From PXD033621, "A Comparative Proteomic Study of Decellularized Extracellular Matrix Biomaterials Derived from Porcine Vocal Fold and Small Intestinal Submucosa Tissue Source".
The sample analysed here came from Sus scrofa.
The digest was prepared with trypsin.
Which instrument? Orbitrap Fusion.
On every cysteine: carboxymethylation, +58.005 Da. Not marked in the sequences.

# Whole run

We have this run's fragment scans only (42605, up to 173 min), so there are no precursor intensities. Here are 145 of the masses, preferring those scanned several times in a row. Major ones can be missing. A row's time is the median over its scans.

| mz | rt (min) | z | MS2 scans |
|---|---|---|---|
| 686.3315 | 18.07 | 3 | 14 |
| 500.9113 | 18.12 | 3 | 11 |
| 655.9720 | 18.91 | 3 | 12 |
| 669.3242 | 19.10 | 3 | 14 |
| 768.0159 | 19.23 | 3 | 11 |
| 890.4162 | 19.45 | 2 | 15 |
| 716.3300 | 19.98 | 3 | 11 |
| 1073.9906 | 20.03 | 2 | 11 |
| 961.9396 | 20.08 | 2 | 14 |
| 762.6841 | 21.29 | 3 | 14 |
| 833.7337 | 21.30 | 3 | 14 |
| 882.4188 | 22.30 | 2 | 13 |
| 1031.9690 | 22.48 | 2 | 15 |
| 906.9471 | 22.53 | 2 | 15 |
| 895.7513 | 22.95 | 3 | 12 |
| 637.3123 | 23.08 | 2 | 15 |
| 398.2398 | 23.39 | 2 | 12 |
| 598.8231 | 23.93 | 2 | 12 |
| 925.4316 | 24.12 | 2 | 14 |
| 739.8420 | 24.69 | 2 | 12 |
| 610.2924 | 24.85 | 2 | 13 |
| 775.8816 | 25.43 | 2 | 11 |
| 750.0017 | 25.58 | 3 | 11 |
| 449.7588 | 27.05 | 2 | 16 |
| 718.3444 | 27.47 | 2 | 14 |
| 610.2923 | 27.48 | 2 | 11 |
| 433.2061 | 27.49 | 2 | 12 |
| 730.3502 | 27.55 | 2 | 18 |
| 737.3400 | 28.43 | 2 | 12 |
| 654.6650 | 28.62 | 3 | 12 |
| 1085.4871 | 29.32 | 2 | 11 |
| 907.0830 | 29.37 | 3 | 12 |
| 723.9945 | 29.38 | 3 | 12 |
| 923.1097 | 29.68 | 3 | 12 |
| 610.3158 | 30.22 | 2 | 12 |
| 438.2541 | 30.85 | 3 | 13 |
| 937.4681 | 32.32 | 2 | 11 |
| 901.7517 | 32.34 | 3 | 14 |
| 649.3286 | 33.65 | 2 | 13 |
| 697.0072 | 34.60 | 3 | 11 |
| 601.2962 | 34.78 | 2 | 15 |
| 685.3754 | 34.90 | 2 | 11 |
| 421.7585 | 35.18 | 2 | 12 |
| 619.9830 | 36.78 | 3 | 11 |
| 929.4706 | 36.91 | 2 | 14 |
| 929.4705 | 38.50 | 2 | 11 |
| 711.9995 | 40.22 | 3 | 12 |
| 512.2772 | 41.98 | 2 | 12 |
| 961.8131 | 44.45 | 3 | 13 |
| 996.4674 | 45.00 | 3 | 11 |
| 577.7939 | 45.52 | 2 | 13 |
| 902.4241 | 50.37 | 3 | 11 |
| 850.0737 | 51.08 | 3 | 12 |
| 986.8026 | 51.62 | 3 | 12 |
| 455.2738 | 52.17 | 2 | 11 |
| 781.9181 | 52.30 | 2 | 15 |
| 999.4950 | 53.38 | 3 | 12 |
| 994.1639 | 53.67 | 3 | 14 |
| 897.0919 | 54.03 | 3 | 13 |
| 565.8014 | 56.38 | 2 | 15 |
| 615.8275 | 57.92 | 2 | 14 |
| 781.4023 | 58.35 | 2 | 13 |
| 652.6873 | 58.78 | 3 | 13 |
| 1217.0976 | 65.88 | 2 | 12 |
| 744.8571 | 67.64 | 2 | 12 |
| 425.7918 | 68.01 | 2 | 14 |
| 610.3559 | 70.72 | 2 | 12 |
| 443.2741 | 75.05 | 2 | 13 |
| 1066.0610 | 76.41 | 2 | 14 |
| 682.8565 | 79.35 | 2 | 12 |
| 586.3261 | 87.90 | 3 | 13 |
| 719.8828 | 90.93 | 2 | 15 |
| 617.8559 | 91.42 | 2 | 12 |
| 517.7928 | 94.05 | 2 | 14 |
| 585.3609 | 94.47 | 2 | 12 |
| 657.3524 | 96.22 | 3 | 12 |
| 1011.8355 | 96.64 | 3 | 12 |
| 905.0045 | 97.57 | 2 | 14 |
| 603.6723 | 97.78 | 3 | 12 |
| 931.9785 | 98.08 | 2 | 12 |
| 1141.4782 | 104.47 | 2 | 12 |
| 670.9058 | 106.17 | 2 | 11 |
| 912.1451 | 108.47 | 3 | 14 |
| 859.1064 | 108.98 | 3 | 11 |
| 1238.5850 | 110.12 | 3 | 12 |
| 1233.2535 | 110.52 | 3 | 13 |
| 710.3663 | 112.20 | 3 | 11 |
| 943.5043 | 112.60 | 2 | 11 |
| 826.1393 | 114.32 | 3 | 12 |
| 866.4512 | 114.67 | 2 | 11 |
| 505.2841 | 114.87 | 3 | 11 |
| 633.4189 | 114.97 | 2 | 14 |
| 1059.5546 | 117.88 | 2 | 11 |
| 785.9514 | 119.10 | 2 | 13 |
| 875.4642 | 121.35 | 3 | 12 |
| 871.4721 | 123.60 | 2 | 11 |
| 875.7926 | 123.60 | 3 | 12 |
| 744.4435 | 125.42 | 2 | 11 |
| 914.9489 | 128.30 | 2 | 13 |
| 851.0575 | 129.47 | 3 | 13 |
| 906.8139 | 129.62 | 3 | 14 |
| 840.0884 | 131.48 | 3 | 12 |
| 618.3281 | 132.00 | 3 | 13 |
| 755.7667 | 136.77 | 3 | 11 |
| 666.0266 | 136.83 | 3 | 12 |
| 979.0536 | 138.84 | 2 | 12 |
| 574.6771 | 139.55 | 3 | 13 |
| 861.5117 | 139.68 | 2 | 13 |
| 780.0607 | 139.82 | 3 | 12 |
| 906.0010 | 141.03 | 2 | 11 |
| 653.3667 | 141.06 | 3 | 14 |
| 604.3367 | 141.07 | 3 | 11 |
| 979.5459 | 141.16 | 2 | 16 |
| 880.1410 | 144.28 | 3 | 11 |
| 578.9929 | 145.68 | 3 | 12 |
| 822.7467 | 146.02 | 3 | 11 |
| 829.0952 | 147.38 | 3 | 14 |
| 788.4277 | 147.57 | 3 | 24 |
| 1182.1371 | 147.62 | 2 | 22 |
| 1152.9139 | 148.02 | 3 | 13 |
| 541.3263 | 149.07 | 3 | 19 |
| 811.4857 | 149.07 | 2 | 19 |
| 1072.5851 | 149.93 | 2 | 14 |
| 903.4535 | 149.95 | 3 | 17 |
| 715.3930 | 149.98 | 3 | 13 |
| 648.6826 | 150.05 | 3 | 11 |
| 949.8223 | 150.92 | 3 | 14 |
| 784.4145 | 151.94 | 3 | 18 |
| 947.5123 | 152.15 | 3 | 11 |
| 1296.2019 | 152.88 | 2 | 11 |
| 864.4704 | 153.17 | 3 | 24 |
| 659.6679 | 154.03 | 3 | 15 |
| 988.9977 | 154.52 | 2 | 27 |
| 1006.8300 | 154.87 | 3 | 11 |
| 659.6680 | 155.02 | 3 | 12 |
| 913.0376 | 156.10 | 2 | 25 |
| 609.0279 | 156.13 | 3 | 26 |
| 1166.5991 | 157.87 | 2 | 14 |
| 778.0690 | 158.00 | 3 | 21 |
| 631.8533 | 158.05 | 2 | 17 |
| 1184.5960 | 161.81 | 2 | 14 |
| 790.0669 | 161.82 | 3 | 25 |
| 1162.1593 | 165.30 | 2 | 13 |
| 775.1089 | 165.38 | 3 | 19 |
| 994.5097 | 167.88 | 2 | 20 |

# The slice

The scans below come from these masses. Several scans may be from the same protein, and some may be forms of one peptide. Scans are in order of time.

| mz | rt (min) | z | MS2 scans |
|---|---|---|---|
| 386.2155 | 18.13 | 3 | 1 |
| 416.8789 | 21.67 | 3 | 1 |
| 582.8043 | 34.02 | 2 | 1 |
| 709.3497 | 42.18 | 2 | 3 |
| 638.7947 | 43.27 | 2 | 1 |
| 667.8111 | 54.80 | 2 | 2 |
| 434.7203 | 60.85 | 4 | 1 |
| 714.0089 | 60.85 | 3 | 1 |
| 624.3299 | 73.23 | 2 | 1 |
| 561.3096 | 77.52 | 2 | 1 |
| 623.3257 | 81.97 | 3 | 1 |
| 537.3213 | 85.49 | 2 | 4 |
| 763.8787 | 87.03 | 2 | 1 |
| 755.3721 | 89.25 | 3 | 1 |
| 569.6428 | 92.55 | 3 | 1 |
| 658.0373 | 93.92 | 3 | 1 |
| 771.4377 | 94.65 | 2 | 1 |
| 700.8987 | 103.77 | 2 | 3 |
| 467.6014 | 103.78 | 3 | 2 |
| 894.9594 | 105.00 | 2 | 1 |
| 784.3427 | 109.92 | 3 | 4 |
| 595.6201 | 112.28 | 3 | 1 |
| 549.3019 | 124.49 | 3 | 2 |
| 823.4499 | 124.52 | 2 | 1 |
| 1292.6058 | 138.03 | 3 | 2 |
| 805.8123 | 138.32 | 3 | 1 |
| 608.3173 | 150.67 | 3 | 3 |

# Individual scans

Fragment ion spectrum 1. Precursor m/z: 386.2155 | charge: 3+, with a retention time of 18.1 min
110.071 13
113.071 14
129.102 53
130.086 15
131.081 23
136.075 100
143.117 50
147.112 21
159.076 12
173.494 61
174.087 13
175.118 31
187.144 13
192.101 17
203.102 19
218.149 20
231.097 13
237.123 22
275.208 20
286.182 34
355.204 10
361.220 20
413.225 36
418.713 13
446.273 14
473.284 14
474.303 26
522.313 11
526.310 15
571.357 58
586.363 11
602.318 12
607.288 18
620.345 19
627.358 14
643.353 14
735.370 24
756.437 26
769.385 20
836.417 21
Peak assignments: 129.10 [y1-H2O], 130.09 [y1-NH3], 143.12 [a2], 147.11 [y1], 218.15 [y2], 355.20 [b7-H2O++], 643.35 [y6], 756.44 [y7]
Top candidate: AVTELGRPDAK
Certainty: 90%
Source protein: MHC class II histocompatibility antigen SLA-DRB1 (SLA-DRB1, A0A287BF11)

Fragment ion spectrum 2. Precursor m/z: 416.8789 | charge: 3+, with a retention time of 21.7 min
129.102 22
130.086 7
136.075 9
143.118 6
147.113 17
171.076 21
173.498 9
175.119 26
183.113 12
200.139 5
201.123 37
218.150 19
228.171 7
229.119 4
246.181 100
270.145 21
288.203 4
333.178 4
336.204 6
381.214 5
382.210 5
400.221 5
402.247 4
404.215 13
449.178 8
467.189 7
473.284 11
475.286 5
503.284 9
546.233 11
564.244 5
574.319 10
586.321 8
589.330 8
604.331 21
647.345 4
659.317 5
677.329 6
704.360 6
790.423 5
Peak assignments: 129.10 [y1-H2O], 130.09 [y1-NH3], 147.11 [y1], 200.14 [y2-H2O], 201.12 [a2], 218.15 [y2], 229.12 [b2], 333.18 [y3], 586.32 [y5], 790.42 [y7]
Top candidate: EVTEFGRPDAK
Certainty: 99%
Source protein: a variant or close relative of MHC class II histocompatibility antigen SLA-DRB1 (SLA-DRB1, A0A287BF11)

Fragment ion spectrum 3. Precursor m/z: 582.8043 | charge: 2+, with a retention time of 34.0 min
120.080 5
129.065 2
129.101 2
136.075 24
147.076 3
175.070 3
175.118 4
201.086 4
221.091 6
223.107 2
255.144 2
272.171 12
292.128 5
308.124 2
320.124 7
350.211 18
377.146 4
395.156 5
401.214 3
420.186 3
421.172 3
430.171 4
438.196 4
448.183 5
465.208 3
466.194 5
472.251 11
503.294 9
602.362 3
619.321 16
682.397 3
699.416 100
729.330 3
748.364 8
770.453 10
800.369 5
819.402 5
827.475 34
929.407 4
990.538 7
Peak assignments: 129.10 [y1-H2O], 308.12 [y2], 448.18 [y4-H2O], 466.19 [y4], 699.42 [b6]
Top candidate: EVLLLMSACK
Certainty: 55%
Source protein: Synaptoporin (SYNPR, A0A8D1FE20), if the peptide is right

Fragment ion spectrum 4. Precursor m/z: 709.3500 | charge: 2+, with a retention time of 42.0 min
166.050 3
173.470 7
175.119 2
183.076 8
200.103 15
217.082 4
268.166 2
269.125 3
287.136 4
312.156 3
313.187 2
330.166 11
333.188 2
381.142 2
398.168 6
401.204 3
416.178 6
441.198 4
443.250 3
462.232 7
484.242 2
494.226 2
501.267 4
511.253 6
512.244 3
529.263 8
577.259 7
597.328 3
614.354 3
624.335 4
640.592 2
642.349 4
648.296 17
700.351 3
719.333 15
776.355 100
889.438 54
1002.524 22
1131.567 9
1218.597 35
Peak assignments: 175.12 [y1], 183.08 [b2-NH3], 200.10 [b2], 217.08 [internal SE], 269.13 [b3-H2O], 287.14 [b3], 312.16 [internal SEL-H2O], 313.19 [internal LGAA], 330.17 [internal SEL], 333.19 [y3], 398.17 [b4-H2O], 416.18 [b4], 443.25 [internal SELL], 462.23 [y4], 501.27 [a5], 511.25 [b5-H2O], 529.26 [b5], 577.26 [y5], 614.35 [a6], 624.34 [b6-H2O], 642.35 [b6], 648.30 [y6], 700.35 [parent-H2O++], 719.33 [y7], 776.36 [y8], 889.44 [y9], 1002.52 [y10], 1131.57 [y11], 1218.60 [y12]
Top candidate: AQSELLGAADEASR
Certainty: 99%
Source protein: ATP synthase F(1) complex subunit delta, mitochondrial (A0A8D1ULM4)

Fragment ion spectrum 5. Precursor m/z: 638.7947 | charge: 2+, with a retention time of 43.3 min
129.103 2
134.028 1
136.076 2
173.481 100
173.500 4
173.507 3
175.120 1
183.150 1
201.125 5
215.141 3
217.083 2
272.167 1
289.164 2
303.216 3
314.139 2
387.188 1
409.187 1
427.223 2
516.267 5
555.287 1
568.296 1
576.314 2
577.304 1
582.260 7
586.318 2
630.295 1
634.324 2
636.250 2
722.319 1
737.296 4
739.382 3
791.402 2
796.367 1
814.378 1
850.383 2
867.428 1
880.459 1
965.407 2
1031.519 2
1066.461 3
Peak assignments: 175.12 [y1], 183.15 [a2], 289.16 [y2], 427.22 [b4], 582.26 [y10++], 630.30 [parent-NH3++], 636.25 [y5], 737.30 [y6], 850.38 [y7], 965.41 [y8], 1066.46 [y9]
Top candidate: LPTDLTACDNR
Certainty: 90%
Source protein: NudC domain-containing protein 1 (A0A8D1LG94)

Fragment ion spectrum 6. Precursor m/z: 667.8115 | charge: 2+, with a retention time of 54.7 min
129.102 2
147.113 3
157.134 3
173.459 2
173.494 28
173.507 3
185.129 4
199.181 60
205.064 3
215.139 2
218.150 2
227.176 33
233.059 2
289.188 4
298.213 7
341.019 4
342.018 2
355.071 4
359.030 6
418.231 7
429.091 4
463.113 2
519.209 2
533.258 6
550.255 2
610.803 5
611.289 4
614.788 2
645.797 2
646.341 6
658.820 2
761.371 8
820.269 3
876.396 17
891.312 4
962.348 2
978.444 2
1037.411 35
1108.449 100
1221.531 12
Peak assignments: 129.10 [y1-H2O], 147.11 [y1], 157.13 [internal LA-CO], 185.13 [internal LA], 199.18 [a2], 205.06 [internal AC-CO], 218.15 [y2], 227.18 [b2], 233.06 [internal AC], 289.19 [y3], 298.21 [b3], 418.23 [y4], 463.11 [internal ACDD], 519.21 [y9++], 533.26 [y5], 646.34 [y6], 761.37 [y7], 876.40 [y8], 1037.41 [y9], 1108.45 [y10], 1221.53 [y11]
Top candidate: ILACDDLDEAAK
Certainty: 99%
Source protein: Succinate--CoA ligase [ADP-forming] subunit beta, mitochondrial (SUCLA2, O97580)

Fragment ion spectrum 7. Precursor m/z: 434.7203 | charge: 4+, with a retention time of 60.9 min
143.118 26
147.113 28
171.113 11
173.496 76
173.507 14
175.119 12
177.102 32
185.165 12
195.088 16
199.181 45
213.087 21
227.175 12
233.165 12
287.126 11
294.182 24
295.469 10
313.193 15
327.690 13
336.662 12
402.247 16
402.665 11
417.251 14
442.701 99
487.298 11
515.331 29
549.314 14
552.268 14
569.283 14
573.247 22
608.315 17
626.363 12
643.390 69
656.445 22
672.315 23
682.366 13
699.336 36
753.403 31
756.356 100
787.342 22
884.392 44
Peak assignments: 147.11 [y1], 177.10 [a2], 287.13 [y5++], 295.47 [y8+++], 336.66 [y6++], 442.70 [y8++], 569.28 [b6], 573.25 [y5], 672.32 [y6], 682.37 [b7], 753.40 [b8], 787.34 [y7], 884.39 [y8]
Top candidate: GFGHIGIAVPDVHGACK
Certainty: 99%
Source protein: Lactoylglutathione lyase (GLO1, A0A8D1JND2)

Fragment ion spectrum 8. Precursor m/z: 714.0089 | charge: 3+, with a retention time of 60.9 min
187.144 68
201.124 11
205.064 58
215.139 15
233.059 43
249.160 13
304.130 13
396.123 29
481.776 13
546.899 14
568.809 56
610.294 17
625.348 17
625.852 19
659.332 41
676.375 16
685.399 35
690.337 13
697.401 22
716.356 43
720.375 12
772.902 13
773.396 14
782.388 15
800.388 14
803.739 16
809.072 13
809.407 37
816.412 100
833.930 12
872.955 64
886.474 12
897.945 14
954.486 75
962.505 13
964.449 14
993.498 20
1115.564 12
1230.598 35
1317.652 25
Peak assignments: 187.14 [internal TL-CO], 201.12 [internal LS], 205.06 [a2], 215.14 [internal TL], 233.06 [b2], 396.12 [b3], 659.33 [y11++], 716.36 [y12++], 720.38 [y6], 772.90 [y13++], 816.41 [y14++], 872.96 [y15++], 954.49 [y16++], 964.45 [y8], 1317.65 [y11]
Top candidate: ACYLSINPQKDETLETEK
Certainty: 90%
Source protein: Alpha-centractin (ACTR1A, F2Z5G5)

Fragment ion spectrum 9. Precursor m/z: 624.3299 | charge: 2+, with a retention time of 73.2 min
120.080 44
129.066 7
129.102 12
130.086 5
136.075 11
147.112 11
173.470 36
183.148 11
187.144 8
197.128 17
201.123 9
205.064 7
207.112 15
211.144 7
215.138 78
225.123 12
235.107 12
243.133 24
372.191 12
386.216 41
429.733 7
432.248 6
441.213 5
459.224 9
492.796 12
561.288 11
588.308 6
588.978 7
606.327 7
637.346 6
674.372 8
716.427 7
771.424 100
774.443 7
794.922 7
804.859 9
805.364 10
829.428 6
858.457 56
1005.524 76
Peak assignments: 120.08 [imm. F], 129.10 [y1-H2O], 130.09 [y1-NH3], 147.11 [y1], 183.15 [internal PL-CO], 207.11 [internal FS-CO], 211.14 [internal PL], 215.14 [a2], 225.12 [b2-H2O], 235.11 [internal FS], 243.13 [b2], 372.19 [b3-H2O], 386.22 [y7++], 429.73 [y8++], 432.25 [y4], 459.22 [b4-H2O], 561.29 [y5], 674.37 [y6], 771.42 [y7], 858.46 [y8], 1005.52 [y9]
Top candidate: EIFSPLEEGVK
Certainty: 99%
Source protein: Guanylate binding protein 1, interferon-inducible (LOC100523492, A0A8D0VVA6)

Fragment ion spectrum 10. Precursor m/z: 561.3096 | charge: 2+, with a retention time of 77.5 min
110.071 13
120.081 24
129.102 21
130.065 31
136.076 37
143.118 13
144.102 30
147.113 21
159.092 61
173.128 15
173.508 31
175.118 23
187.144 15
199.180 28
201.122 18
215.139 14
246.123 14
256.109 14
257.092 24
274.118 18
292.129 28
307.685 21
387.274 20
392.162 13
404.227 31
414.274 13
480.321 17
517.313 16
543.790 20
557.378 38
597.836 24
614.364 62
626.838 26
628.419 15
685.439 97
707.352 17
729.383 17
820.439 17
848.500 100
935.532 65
Peak assignments: 136.08 [imm. Y], 159.09 [imm. W], 175.12 [y1], 246.12 [a2], 256.11 [b2-H2O], 274.12 [b2], 292.13 [internal YGA], 387.27 [y3], 557.38 [y5], 628.42 [y6], 685.44 [y7], 848.50 [y8], 935.53 [y9]
Top candidate: WSYGAGIVLR
Certainty: 99%
Source protein: Sorting and assembly machinery component 50 homolog (PARVB, A0A8D0P6G2)

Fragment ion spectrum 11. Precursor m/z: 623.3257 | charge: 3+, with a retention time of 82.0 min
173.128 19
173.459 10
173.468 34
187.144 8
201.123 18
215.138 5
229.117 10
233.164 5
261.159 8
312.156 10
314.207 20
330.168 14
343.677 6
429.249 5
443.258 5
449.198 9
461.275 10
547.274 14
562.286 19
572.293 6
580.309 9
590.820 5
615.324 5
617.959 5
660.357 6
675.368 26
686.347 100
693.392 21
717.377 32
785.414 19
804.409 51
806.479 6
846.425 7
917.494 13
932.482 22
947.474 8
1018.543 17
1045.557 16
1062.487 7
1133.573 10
Peak assignments: 547.27 [y5], 580.31 [b5], 660.36 [y6], 693.39 [b6], 717.38 [y7], 806.48 [b7], 846.43 [y8], 947.47 [y9], 1062.49 [y10], 1133.57 [b10-H2O]
Top candidate: EHTLVLLDTEGLGDVEK
Certainty: 99%
Source protein: Guanylate binding protein 1, interferon-inducible (LOC100523492, A0A8D0VVA6)

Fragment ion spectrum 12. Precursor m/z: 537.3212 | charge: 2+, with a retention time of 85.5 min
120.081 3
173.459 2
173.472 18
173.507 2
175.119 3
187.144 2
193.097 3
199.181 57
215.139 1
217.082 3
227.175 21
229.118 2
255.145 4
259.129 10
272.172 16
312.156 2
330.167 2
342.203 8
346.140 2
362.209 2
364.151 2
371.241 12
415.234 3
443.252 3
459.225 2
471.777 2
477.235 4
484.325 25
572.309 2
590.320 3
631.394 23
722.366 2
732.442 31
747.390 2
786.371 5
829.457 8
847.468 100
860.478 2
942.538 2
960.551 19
Peak assignments: 120.08 [imm. F], 175.12 [y1], 199.18 [a2], 217.08 [internal DT], 227.18 [b2], 229.12 [internal LD], 255.15 [y2-NH3], 272.17 [y2], 312.16 [internal LDT-H2O], 330.17 [internal LDT], 342.20 [b3], 346.14 [internal DTF-H2O], 362.21 [internal TFL], 364.15 [internal DTF], 371.24 [y3], 415.23 [y7-H2O++], 443.25 [b4], 471.78 [y8-H2O++], 477.24 [internal LDTF], 484.33 [y4], 572.31 [b5-H2O], 590.32 [b5], 631.39 [y5], 732.44 [y6], 829.46 [y7-H2O], 847.47 [y7], 942.54 [y8-H2O], 960.55 [y8]
Top candidate: ILDTFLVPR
Certainty: 99%
Source protein: MHC class II histocompatibility antigen SLA-DRB1 (SLA-DRB1, A0A287BF11)

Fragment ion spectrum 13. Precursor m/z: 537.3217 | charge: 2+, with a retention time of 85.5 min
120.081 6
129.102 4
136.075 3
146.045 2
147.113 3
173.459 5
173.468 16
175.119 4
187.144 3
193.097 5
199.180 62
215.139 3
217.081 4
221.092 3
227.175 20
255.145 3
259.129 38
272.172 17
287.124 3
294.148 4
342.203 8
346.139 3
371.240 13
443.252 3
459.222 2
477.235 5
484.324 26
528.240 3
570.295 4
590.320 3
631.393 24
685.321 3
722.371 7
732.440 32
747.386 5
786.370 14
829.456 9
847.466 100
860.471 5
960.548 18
The same precursor as scan 12 and at about the same time. Recurring here: that scan's y1, y2, y3, y4, y5, y6, y7 and y8.
Peak assignments: 120.08 [imm. F], 175.12 [y1], 199.18 [a2], 217.08 [internal DT], 227.18 [b2], 255.15 [y2-NH3], 272.17 [y2], 342.20 [b3], 371.24 [y3], 443.25 [b4], 477.24 [internal LDTF], 484.32 [y4], 590.32 [b5], 631.39 [y5], 732.44 [y6], 829.46 [y7-H2O], 847.47 [y7], 960.55 [y8]
Top candidate: ILDTFLVPR
Certainty: 99%
Source protein: MHC class II histocompatibility antigen SLA-DRB1 (SLA-DRB1, A0A287BF11)

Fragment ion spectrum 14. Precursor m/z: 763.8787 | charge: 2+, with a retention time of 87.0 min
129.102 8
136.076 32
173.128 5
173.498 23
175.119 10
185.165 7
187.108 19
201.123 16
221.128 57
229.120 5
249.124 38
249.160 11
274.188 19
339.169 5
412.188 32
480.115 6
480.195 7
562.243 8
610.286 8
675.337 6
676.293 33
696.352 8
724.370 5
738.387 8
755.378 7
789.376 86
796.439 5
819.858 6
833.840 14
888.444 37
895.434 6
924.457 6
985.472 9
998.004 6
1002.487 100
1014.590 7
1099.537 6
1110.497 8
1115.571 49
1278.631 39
Peak assignments: 136.08 [imm. Y], 175.12 [y1], 221.13 [a2], 249.12 [b2], 412.19 [b3], 562.24 [y4], 676.29 [y5], 738.39 [b6], 789.38 [y6], 888.44 [y7], 1002.49 [y8], 1115.57 [y9], 1278.63 [y10]
Top candidate: TFYLNVLNEEER
Certainty: 90%
Other contenders: TFYLNVLDEEQR [5%]
More than one peptide fits the precursor and some of the fragments.
Source protein: Catalase (CAT, O62839)

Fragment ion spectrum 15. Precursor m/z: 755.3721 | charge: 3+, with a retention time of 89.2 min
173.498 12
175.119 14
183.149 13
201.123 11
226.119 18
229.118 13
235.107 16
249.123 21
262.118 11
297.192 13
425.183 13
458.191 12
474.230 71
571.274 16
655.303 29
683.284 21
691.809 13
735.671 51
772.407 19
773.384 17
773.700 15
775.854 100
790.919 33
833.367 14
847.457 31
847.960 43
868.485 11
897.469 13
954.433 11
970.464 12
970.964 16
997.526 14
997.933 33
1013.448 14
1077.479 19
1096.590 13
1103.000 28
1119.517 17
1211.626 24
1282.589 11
Peak assignments: 226.12 [b3], 772.41 [y7], 970.46 [y18++], 970.96 [y18++ 13C], 1119.52 [y10], 1282.59 [y11]
Top candidate: GPAVGIDLGTTYSCVGVFQHGK
Certainty: 60%
Source protein: Heat shock cognate 71 kDa protein isoform X1 (A0A480ECX1), if the peptide is right

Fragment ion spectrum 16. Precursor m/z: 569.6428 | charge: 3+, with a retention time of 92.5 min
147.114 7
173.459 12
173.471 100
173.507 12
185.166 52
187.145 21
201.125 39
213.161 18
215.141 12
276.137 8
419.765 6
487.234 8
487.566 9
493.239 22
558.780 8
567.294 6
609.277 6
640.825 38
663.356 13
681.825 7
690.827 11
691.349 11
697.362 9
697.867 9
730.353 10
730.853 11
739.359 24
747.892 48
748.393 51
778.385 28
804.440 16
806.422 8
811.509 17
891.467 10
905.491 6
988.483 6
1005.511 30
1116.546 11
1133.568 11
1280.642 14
Peak assignments: 147.11 [y1], 185.17 [a2], 187.15 [internal LT-CO], 213.16 [b2], 215.14 [internal LT], 276.14 [internal FQ], 558.78 [y9-NH3++], 567.29 [y9++], 640.83 [y10++], 663.36 [y5], 697.36 [y11++], 697.87 [y11++ 13C], 747.89 [y12++], 748.39 [y12++ 13C], 778.39 [y6], 804.44 [y13++], 891.47 [y7], 988.48 [y8-NH3], 1005.51 [y8], 1116.55 [y9-NH3], 1133.57 [y9], 1280.64 [y10]
Top candidate: VLTLFQNIDNCLKK
Certainty: 99%
Source protein: Armadillo repeat containing 10 (ARMC10, A0A4X1VD05)

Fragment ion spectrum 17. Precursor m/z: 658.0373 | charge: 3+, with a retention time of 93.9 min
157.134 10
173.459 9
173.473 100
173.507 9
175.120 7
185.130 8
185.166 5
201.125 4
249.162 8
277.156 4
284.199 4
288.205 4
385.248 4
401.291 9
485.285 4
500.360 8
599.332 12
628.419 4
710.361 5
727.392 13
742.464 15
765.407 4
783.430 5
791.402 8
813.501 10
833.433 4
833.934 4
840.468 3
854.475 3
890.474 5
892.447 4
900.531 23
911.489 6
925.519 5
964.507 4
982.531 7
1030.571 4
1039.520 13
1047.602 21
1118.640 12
Peak assignments: 157.13 [a2], 175.12 [y1], 185.13 [b2], 284.20 [b3], 288.21 [y2], 385.25 [b4], 401.29 [y3], 500.36 [y4], 628.42 [y5], 742.46 [y6], 813.50 [y7], 854.48 [b9], 900.53 [y8], 925.52 [b10], 1030.57 [y9-NH3], 1047.60 [y9], 1118.64 [y10]
Top candidate: ALVTLGNNAAFSANQVIIR
Certainty: 99%
Source protein: Armadillo repeat containing 10 (ARMC10, A0A4X1VD05)

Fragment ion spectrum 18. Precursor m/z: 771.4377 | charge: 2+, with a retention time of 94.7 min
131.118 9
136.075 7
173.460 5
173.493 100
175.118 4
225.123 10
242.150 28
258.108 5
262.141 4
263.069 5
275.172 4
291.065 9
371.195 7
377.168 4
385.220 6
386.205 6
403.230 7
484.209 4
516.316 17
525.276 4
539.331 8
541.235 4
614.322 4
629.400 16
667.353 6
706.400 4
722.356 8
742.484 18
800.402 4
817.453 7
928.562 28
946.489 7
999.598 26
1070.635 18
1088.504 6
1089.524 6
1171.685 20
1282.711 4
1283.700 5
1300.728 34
Peak assignments: 225.12 [b2-NH3], 242.15 [b2], 258.11 [internal QE], 275.17 [y2], 371.20 [b3], 385.22 [y3-H2O], 386.21 [y3-NH3], 403.23 [y3], 516.32 [y4], 614.32 [b6], 629.40 [y5], 742.48 [y6], 800.40 [b7], 928.56 [y7], 999.60 [y8], 1070.64 [y9], 1171.69 [y10], 1282.71 [y11-H2O], 1283.70 [y11-NH3], 1300.73 [y11]
Top candidate: LQETAAWLLLQQK
Certainty: 99%
Source protein: C4a anaphylatoxin (A0A8D1JAI8)

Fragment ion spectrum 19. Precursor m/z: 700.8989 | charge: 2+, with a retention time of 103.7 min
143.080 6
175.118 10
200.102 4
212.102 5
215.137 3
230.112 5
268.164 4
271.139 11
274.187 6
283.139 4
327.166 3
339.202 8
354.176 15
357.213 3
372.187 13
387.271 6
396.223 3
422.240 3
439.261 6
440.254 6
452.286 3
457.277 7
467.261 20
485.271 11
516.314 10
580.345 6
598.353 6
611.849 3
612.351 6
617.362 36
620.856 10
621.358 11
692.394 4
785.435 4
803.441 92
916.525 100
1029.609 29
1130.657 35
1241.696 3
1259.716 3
Peak assignments: 143.08 [b2], 175.12 [y1], 200.10 [internal AQ], 212.10 [internal QT-H2O], 215.14 [internal TL], 230.11 [internal QT], 271.14 [b3], 274.19 [y2], 354.18 [b4-H2O], 372.19 [b4], 387.27 [y3], 457.28 [a5], 467.26 [b5-H2O], 485.27 [b5], 516.31 [y4], 580.35 [b6-H2O], 598.35 [b6], 617.36 [y5], 620.86 [y10-H2O++], 621.36 [y10-H2O++ 13C], 785.44 [y6-H2O], 803.44 [y6], 916.53 [y7], 1029.61 [y8], 1130.66 [y9], 1241.70 [y10-NH3]
Top candidate: AAQTLLWTELVR
Certainty: 99%
Source protein: NADH dehydrogenase [ubiquinone] iron-sulfur protein 8, mitochondrial (NDUFS8, A0A4X1SVK9)

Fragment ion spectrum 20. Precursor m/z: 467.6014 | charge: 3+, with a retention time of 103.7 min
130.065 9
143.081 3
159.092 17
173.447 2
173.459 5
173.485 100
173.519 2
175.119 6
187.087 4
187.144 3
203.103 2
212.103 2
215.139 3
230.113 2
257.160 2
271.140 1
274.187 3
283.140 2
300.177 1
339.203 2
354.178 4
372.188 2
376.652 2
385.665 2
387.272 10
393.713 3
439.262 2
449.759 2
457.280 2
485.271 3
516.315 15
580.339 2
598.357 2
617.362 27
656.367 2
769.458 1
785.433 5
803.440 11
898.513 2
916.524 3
Same neutral mass as scan 19, in a different charge state and at about the same time. The peaks in common include that scan's b6, y1, y2, y3, y4, y5, y6 and y7.
Peak assignments: 143.08 [b2], 159.09 [imm. W], 175.12 [y1], 187.14 [internal TL-CO], 212.10 [internal QT-H2O], 215.14 [internal TL], 230.11 [internal QT], 257.16 [y2-NH3], 271.14 [b3], 274.19 [y2], 300.18 [y5-H2O++], 354.18 [b4-H2O], 372.19 [b4], 387.27 [y3], 393.71 [y6-NH3++], 449.76 [y7-H2O++], 457.28 [a5], 485.27 [b5], 516.32 [y4], 580.34 [b6-H2O], 598.36 [b6], 617.36 [y5], 785.43 [y6-H2O], 803.44 [y6], 898.51 [y7-H2O], 916.52 [y7]
Top candidate: AAQTLLWTELVR
Certainty: 99%
Source protein: NADH dehydrogenase [ubiquinone] iron-sulfur protein 8, mitochondrial (NDUFS8, A0A4X1SVK9)

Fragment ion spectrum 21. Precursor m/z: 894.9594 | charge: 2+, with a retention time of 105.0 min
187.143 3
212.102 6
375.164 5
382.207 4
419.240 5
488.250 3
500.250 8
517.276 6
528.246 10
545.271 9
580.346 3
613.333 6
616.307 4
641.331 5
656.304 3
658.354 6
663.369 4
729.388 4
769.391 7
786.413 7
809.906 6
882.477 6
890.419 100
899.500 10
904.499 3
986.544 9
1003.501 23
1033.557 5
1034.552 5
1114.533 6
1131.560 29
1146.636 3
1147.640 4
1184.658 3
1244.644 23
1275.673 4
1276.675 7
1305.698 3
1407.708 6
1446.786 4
Peak assignments: 212.10 [internal PN], 375.16 [internal PNY], 382.21 [b4], 419.24 [y3], 488.25 [internal PNYL], 517.28 [a5], 528.25 [b5-NH3], 545.27 [b5], 616.31 [internal PNYLQ], 641.33 [b6-NH3], 658.35 [b6], 729.39 [internal PNYLQI], 769.39 [b7-NH3], 786.41 [b7], 809.91 [y13++], 882.48 [b8-NH3], 890.42 [y7], 899.50 [b8], 1003.50 [y8], 1114.53 [y9-NH3], 1131.56 [y9], 1244.64 [y10], 1407.71 [y11]
Top candidate: LGPNYLQIPVNCPFR
Certainty: 99%
Source protein: a variant or close relative of Catalase (CAT, O62839)
Further peaks fit a co-eluting peptide: TLQGLEIELQSQLSTK (2+, m/z 894.49): 663.37 [y6], 1033.56 [y9], 1146.64 [y10], 1275.67 [y11]

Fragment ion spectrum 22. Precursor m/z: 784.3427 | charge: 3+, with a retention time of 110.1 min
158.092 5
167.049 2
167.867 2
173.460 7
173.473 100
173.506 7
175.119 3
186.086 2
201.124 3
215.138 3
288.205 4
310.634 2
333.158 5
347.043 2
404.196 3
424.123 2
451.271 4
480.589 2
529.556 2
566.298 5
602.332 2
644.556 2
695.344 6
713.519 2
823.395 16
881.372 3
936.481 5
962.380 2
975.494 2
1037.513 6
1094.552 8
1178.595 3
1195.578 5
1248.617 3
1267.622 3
Peak assignments: 158.09 [a2], 175.12 [y1], 186.09 [b2], 288.21 [y2], 333.16 [b3], 404.20 [b4], 451.27 [y3], 566.30 [y4], 695.34 [y5], 823.40 [y6], 936.48 [y7], 1037.51 [y8], 1094.55 [y9], 1195.58 [y10], 1248.62 [y11-H2O]
Top candidate: NAFACFDEEATGTIQEDYLR
Certainty: 99%
Source protein: a variant or close relative of Myosin regulatory light polypeptide 9 (MYL9, P29269)

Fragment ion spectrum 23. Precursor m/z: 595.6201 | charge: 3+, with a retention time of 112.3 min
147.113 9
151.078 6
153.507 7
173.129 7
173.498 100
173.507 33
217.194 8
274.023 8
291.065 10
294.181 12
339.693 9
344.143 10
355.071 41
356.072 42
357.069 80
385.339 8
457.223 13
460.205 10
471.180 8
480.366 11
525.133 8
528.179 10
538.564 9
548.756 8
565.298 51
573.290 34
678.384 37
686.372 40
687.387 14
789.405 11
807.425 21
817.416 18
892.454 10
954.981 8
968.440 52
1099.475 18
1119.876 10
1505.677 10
Peak assignments: 147.11 [y1], 291.07 [internal CE], 294.18 [y2], 339.69 [y6++], 344.14 [internal DDI], 460.21 [b4], 565.30 [y5], 573.29 [b5], 678.38 [y6], 686.37 [b6], 789.41 [y7-H2O], 807.43 [y7], 817.42 [b7], 968.44 [y8], 1099.48 [y9]
Top candidate: TKDDIIMCEIGDVFK
Certainty: 99%
Source protein: Sorting and assembly machinery component 50 homolog (PARVB, A0A8D0P6G2)

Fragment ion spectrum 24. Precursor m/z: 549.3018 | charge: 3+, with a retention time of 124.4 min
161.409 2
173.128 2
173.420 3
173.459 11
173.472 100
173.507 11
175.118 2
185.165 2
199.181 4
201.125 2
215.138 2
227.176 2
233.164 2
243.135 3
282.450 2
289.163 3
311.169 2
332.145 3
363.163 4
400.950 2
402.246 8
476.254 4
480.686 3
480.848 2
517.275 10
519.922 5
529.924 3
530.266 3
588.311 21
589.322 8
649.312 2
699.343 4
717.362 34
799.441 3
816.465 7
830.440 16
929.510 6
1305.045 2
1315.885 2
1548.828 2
Peak assignments: 173.13 [a2], 175.12 [y1], 201.13 [b2], 289.16 [y2], 311.17 [b3-H2O], 402.25 [y3], 476.25 [b4], 517.28 [y4], 588.31 [y5], 699.34 [y6-H2O], 717.36 [y6], 799.44 [b7-NH3], 816.47 [b7], 830.44 [y7], 929.51 [y8]
Top candidate: ISQFLQVLEADLNR
Certainty: 99%
Source protein: Conserved oligomeric Golgi complex subunit 8 (A0A8D1Z2P7)

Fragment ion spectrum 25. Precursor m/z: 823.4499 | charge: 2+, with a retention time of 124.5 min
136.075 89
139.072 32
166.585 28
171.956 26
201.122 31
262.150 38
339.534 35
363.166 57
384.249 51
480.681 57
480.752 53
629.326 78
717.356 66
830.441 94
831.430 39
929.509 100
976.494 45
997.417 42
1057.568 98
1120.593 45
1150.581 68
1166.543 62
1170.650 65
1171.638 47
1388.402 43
Same neutral mass as scan 24, in a different charge state and at about the same time. The peaks in common include that scan's b2, y6, y7 and y8.
Peak assignments: 201.12 [b2], 363.17 [internal SQF], 717.36 [y6], 830.44 [y7], 929.51 [y8], 1057.57 [y9], 1170.65 [y10]
Top candidate: ISQFLQVLEADLNR
Certainty: 90%
Source protein: Conserved oligomeric Golgi complex subunit 8 (A0A8D1Z2P7)

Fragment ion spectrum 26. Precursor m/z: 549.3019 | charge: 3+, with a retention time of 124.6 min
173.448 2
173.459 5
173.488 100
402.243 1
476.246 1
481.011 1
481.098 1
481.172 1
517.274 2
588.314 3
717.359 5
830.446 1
Same precursor as scan 24 and at about the same time. Recurring here: that scan's b4, y3, y4, y5, y6 and y7.
Peak assignments: 402.24 [y3], 476.25 [b4], 517.27 [y4], 588.31 [y5], 717.36 [y6], 830.45 [y7]
Top candidate: ISQFLQVLEADLNR
Certainty: 90%
Source protein: Conserved oligomeric Golgi complex subunit 8 (A0A8D1Z2P7)

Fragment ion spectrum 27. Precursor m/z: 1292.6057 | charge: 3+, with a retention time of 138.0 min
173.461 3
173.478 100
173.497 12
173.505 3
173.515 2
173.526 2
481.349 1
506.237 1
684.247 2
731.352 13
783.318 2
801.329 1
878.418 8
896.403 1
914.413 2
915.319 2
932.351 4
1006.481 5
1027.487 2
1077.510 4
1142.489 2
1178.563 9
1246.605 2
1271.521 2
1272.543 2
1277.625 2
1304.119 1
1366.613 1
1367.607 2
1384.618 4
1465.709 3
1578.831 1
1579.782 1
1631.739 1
Peak assignments: 506.24 [y4], 731.35 [y7], 878.42 [y8], 915.32 [b8-NH3], 932.35 [b8], 1006.48 [y9], 1077.51 [y10], 1142.49 [b10], 1178.56 [y11], 1246.61 [y24++], 1271.52 [b11], 1277.63 [y12], 1366.61 [b12-H2O], 1367.61 [b12-NH3], 1384.62 [b12], 1465.71 [y14]
Top candidate: VTEDENDEPIEIPSEDDGTVLLSTVTAQFPGACGLR
Certainty: 90%
Source protein: TAR DNA-binding protein 43 (A0A4X1W8J3)

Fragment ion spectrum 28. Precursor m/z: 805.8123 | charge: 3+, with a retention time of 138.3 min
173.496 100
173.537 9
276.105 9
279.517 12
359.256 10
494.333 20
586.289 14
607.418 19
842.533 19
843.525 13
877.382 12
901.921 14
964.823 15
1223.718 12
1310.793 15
Peak assignments: 494.33 [b5], 607.42 [b6], 842.53 [y8]
Top candidate: APVIIIPQSSVSPNAVIADLGLIK
Certainty: 60%
Source protein: Vacuolar protein sorting 13 homolog C (VPS13C, A0A4X1TU28), if the peptide is right

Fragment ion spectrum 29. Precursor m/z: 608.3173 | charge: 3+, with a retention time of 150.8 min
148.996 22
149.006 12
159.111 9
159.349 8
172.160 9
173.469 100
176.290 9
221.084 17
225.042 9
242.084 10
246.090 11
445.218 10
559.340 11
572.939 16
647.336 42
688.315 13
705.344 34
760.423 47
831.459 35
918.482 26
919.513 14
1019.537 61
Peak assignments: 246.09 [b2], 647.34 [y6], 688.32 [b6-NH3], 705.34 [b6], 760.42 [y7], 831.46 [y8], 918.48 [y9], 1019.54 [y10]
Top candidate: MNLFQAVTSALDNSLAK
Certainty: 90%
Source protein: 2-oxoisovalerate dehydrogenase subunit beta, mitochondrial (BCKDHB, A0A4X1V4D8)

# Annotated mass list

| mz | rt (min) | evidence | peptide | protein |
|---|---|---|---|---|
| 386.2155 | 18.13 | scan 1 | AVTELGRPDAK | SLA-DRB1 |
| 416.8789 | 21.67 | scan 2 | EVTEFGRPDAK | a variant or close relative of SLA-DRB1 |
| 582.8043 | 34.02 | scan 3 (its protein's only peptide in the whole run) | EVLLLMSACK (uncertain) | SYNPR, if the peptide is right (rests on one peptide) |
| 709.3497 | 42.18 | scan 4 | AQSELLGAADEASR | ATP synthase F(1) complex subunit delta, mitochondrial (A0A8D1ULM4) |
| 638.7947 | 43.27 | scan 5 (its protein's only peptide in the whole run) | LPTDLTACDNR | NudC domain-containing protein 1 (A0A8D1LG94) (rests on one peptide) |
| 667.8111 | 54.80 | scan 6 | ILACDDLDEAAK | SUCLA2 |
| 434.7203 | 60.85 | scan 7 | GFGHIGIAVPDVHGACK | GLO1 |
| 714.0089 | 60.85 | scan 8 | ACYLSINPQKDETLETEK | ACTR1A |
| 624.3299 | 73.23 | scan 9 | EIFSPLEEGVK | Guanylate binding protein 1, interferon-inducible (A0A8D0VVA6) |
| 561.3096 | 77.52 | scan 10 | WSYGAGIVLR | PARVB |
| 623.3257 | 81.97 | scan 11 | EHTLVLLDTEGLGDVEK | Guanylate binding protein 1, interferon-inducible (A0A8D0VVA6) |
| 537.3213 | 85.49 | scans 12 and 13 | ILDTFLVPR | SLA-DRB1 |
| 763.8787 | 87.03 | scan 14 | TFYLNVLNEEER | CAT |
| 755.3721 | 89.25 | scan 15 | GPAVGIDLGTTYSCVGVFQHGK (uncertain) | Heat shock cognate 71 kDa protein isoform X1 (A0A480ECX1), if the peptide is right |
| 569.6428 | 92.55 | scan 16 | VLTLFQNIDNCLKK | ARMC10 |
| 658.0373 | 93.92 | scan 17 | ALVTLGNNAAFSANQVIIR | ARMC10 |
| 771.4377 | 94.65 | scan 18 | LQETAAWLLLQQK | C4a anaphylatoxin (A0A8D1JAI8) |
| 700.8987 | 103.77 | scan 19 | AAQTLLWTELVR | NDUFS8 |
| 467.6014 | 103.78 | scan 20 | AAQTLLWTELVR | NDUFS8 |
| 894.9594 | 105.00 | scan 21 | LGPNYLQIPVNCPFR | a variant or close relative of CAT |
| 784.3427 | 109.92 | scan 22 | NAFACFDEEATGTIQEDYLR | a variant or close relative of MYL9 |
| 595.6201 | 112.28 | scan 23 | TKDDIIMCEIGDVFK | PARVB |
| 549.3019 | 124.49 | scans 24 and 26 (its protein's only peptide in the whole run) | ISQFLQVLEADLNR | Conserved oligomeric Golgi complex subunit 8 (A0A8D1Z2P7) (rests on one peptide) |
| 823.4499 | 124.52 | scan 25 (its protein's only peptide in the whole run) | ISQFLQVLEADLNR | Conserved oligomeric Golgi complex subunit 8 (A0A8D1Z2P7) (rests on one peptide) |
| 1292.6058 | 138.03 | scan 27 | VTEDENDEPIEIPSEDDGTVLLSTVTAQFPGACGLR | TAR DNA-binding protein 43 (A0A4X1W8J3) |
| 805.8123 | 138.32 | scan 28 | APVIIIPQSSVSPNAVIADLGLIK (uncertain) | VPS13C, if the peptide is right |
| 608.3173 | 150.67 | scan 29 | MNLFQAVTSALDNSLAK | BCKDHB |

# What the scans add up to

- Scans 1, 2, 12 and 13: 3 peptides of MHC class II histocompatibility antigen SLA-DRB1 (SLA-DRB1, A0A287BF11) or of its close relatives.
- Scans 9 and 11: 2 peptides of Guanylate binding protein 1, interferon-inducible (LOC100523492, A0A8D0VVA6). These scans cover residues 95-111 and 415-425 of its 595 residues.
- Scans 10 and 23: 2 peptides of Sorting and assembly machinery component 50 homolog (PARVB, A0A8D0P6G2). These scans cover residues 58-72 and 424-433 of its 469 residues.
- Scans 14 and 21: 2 peptides of Catalase (CAT, O62839) or of its close relatives.
- Scans 16 and 17: 2 peptides of Armadillo repeat containing 10 (ARMC10, A0A4X1VD05). These scans cover residues 82-100 and 245-258 of its 375 residues.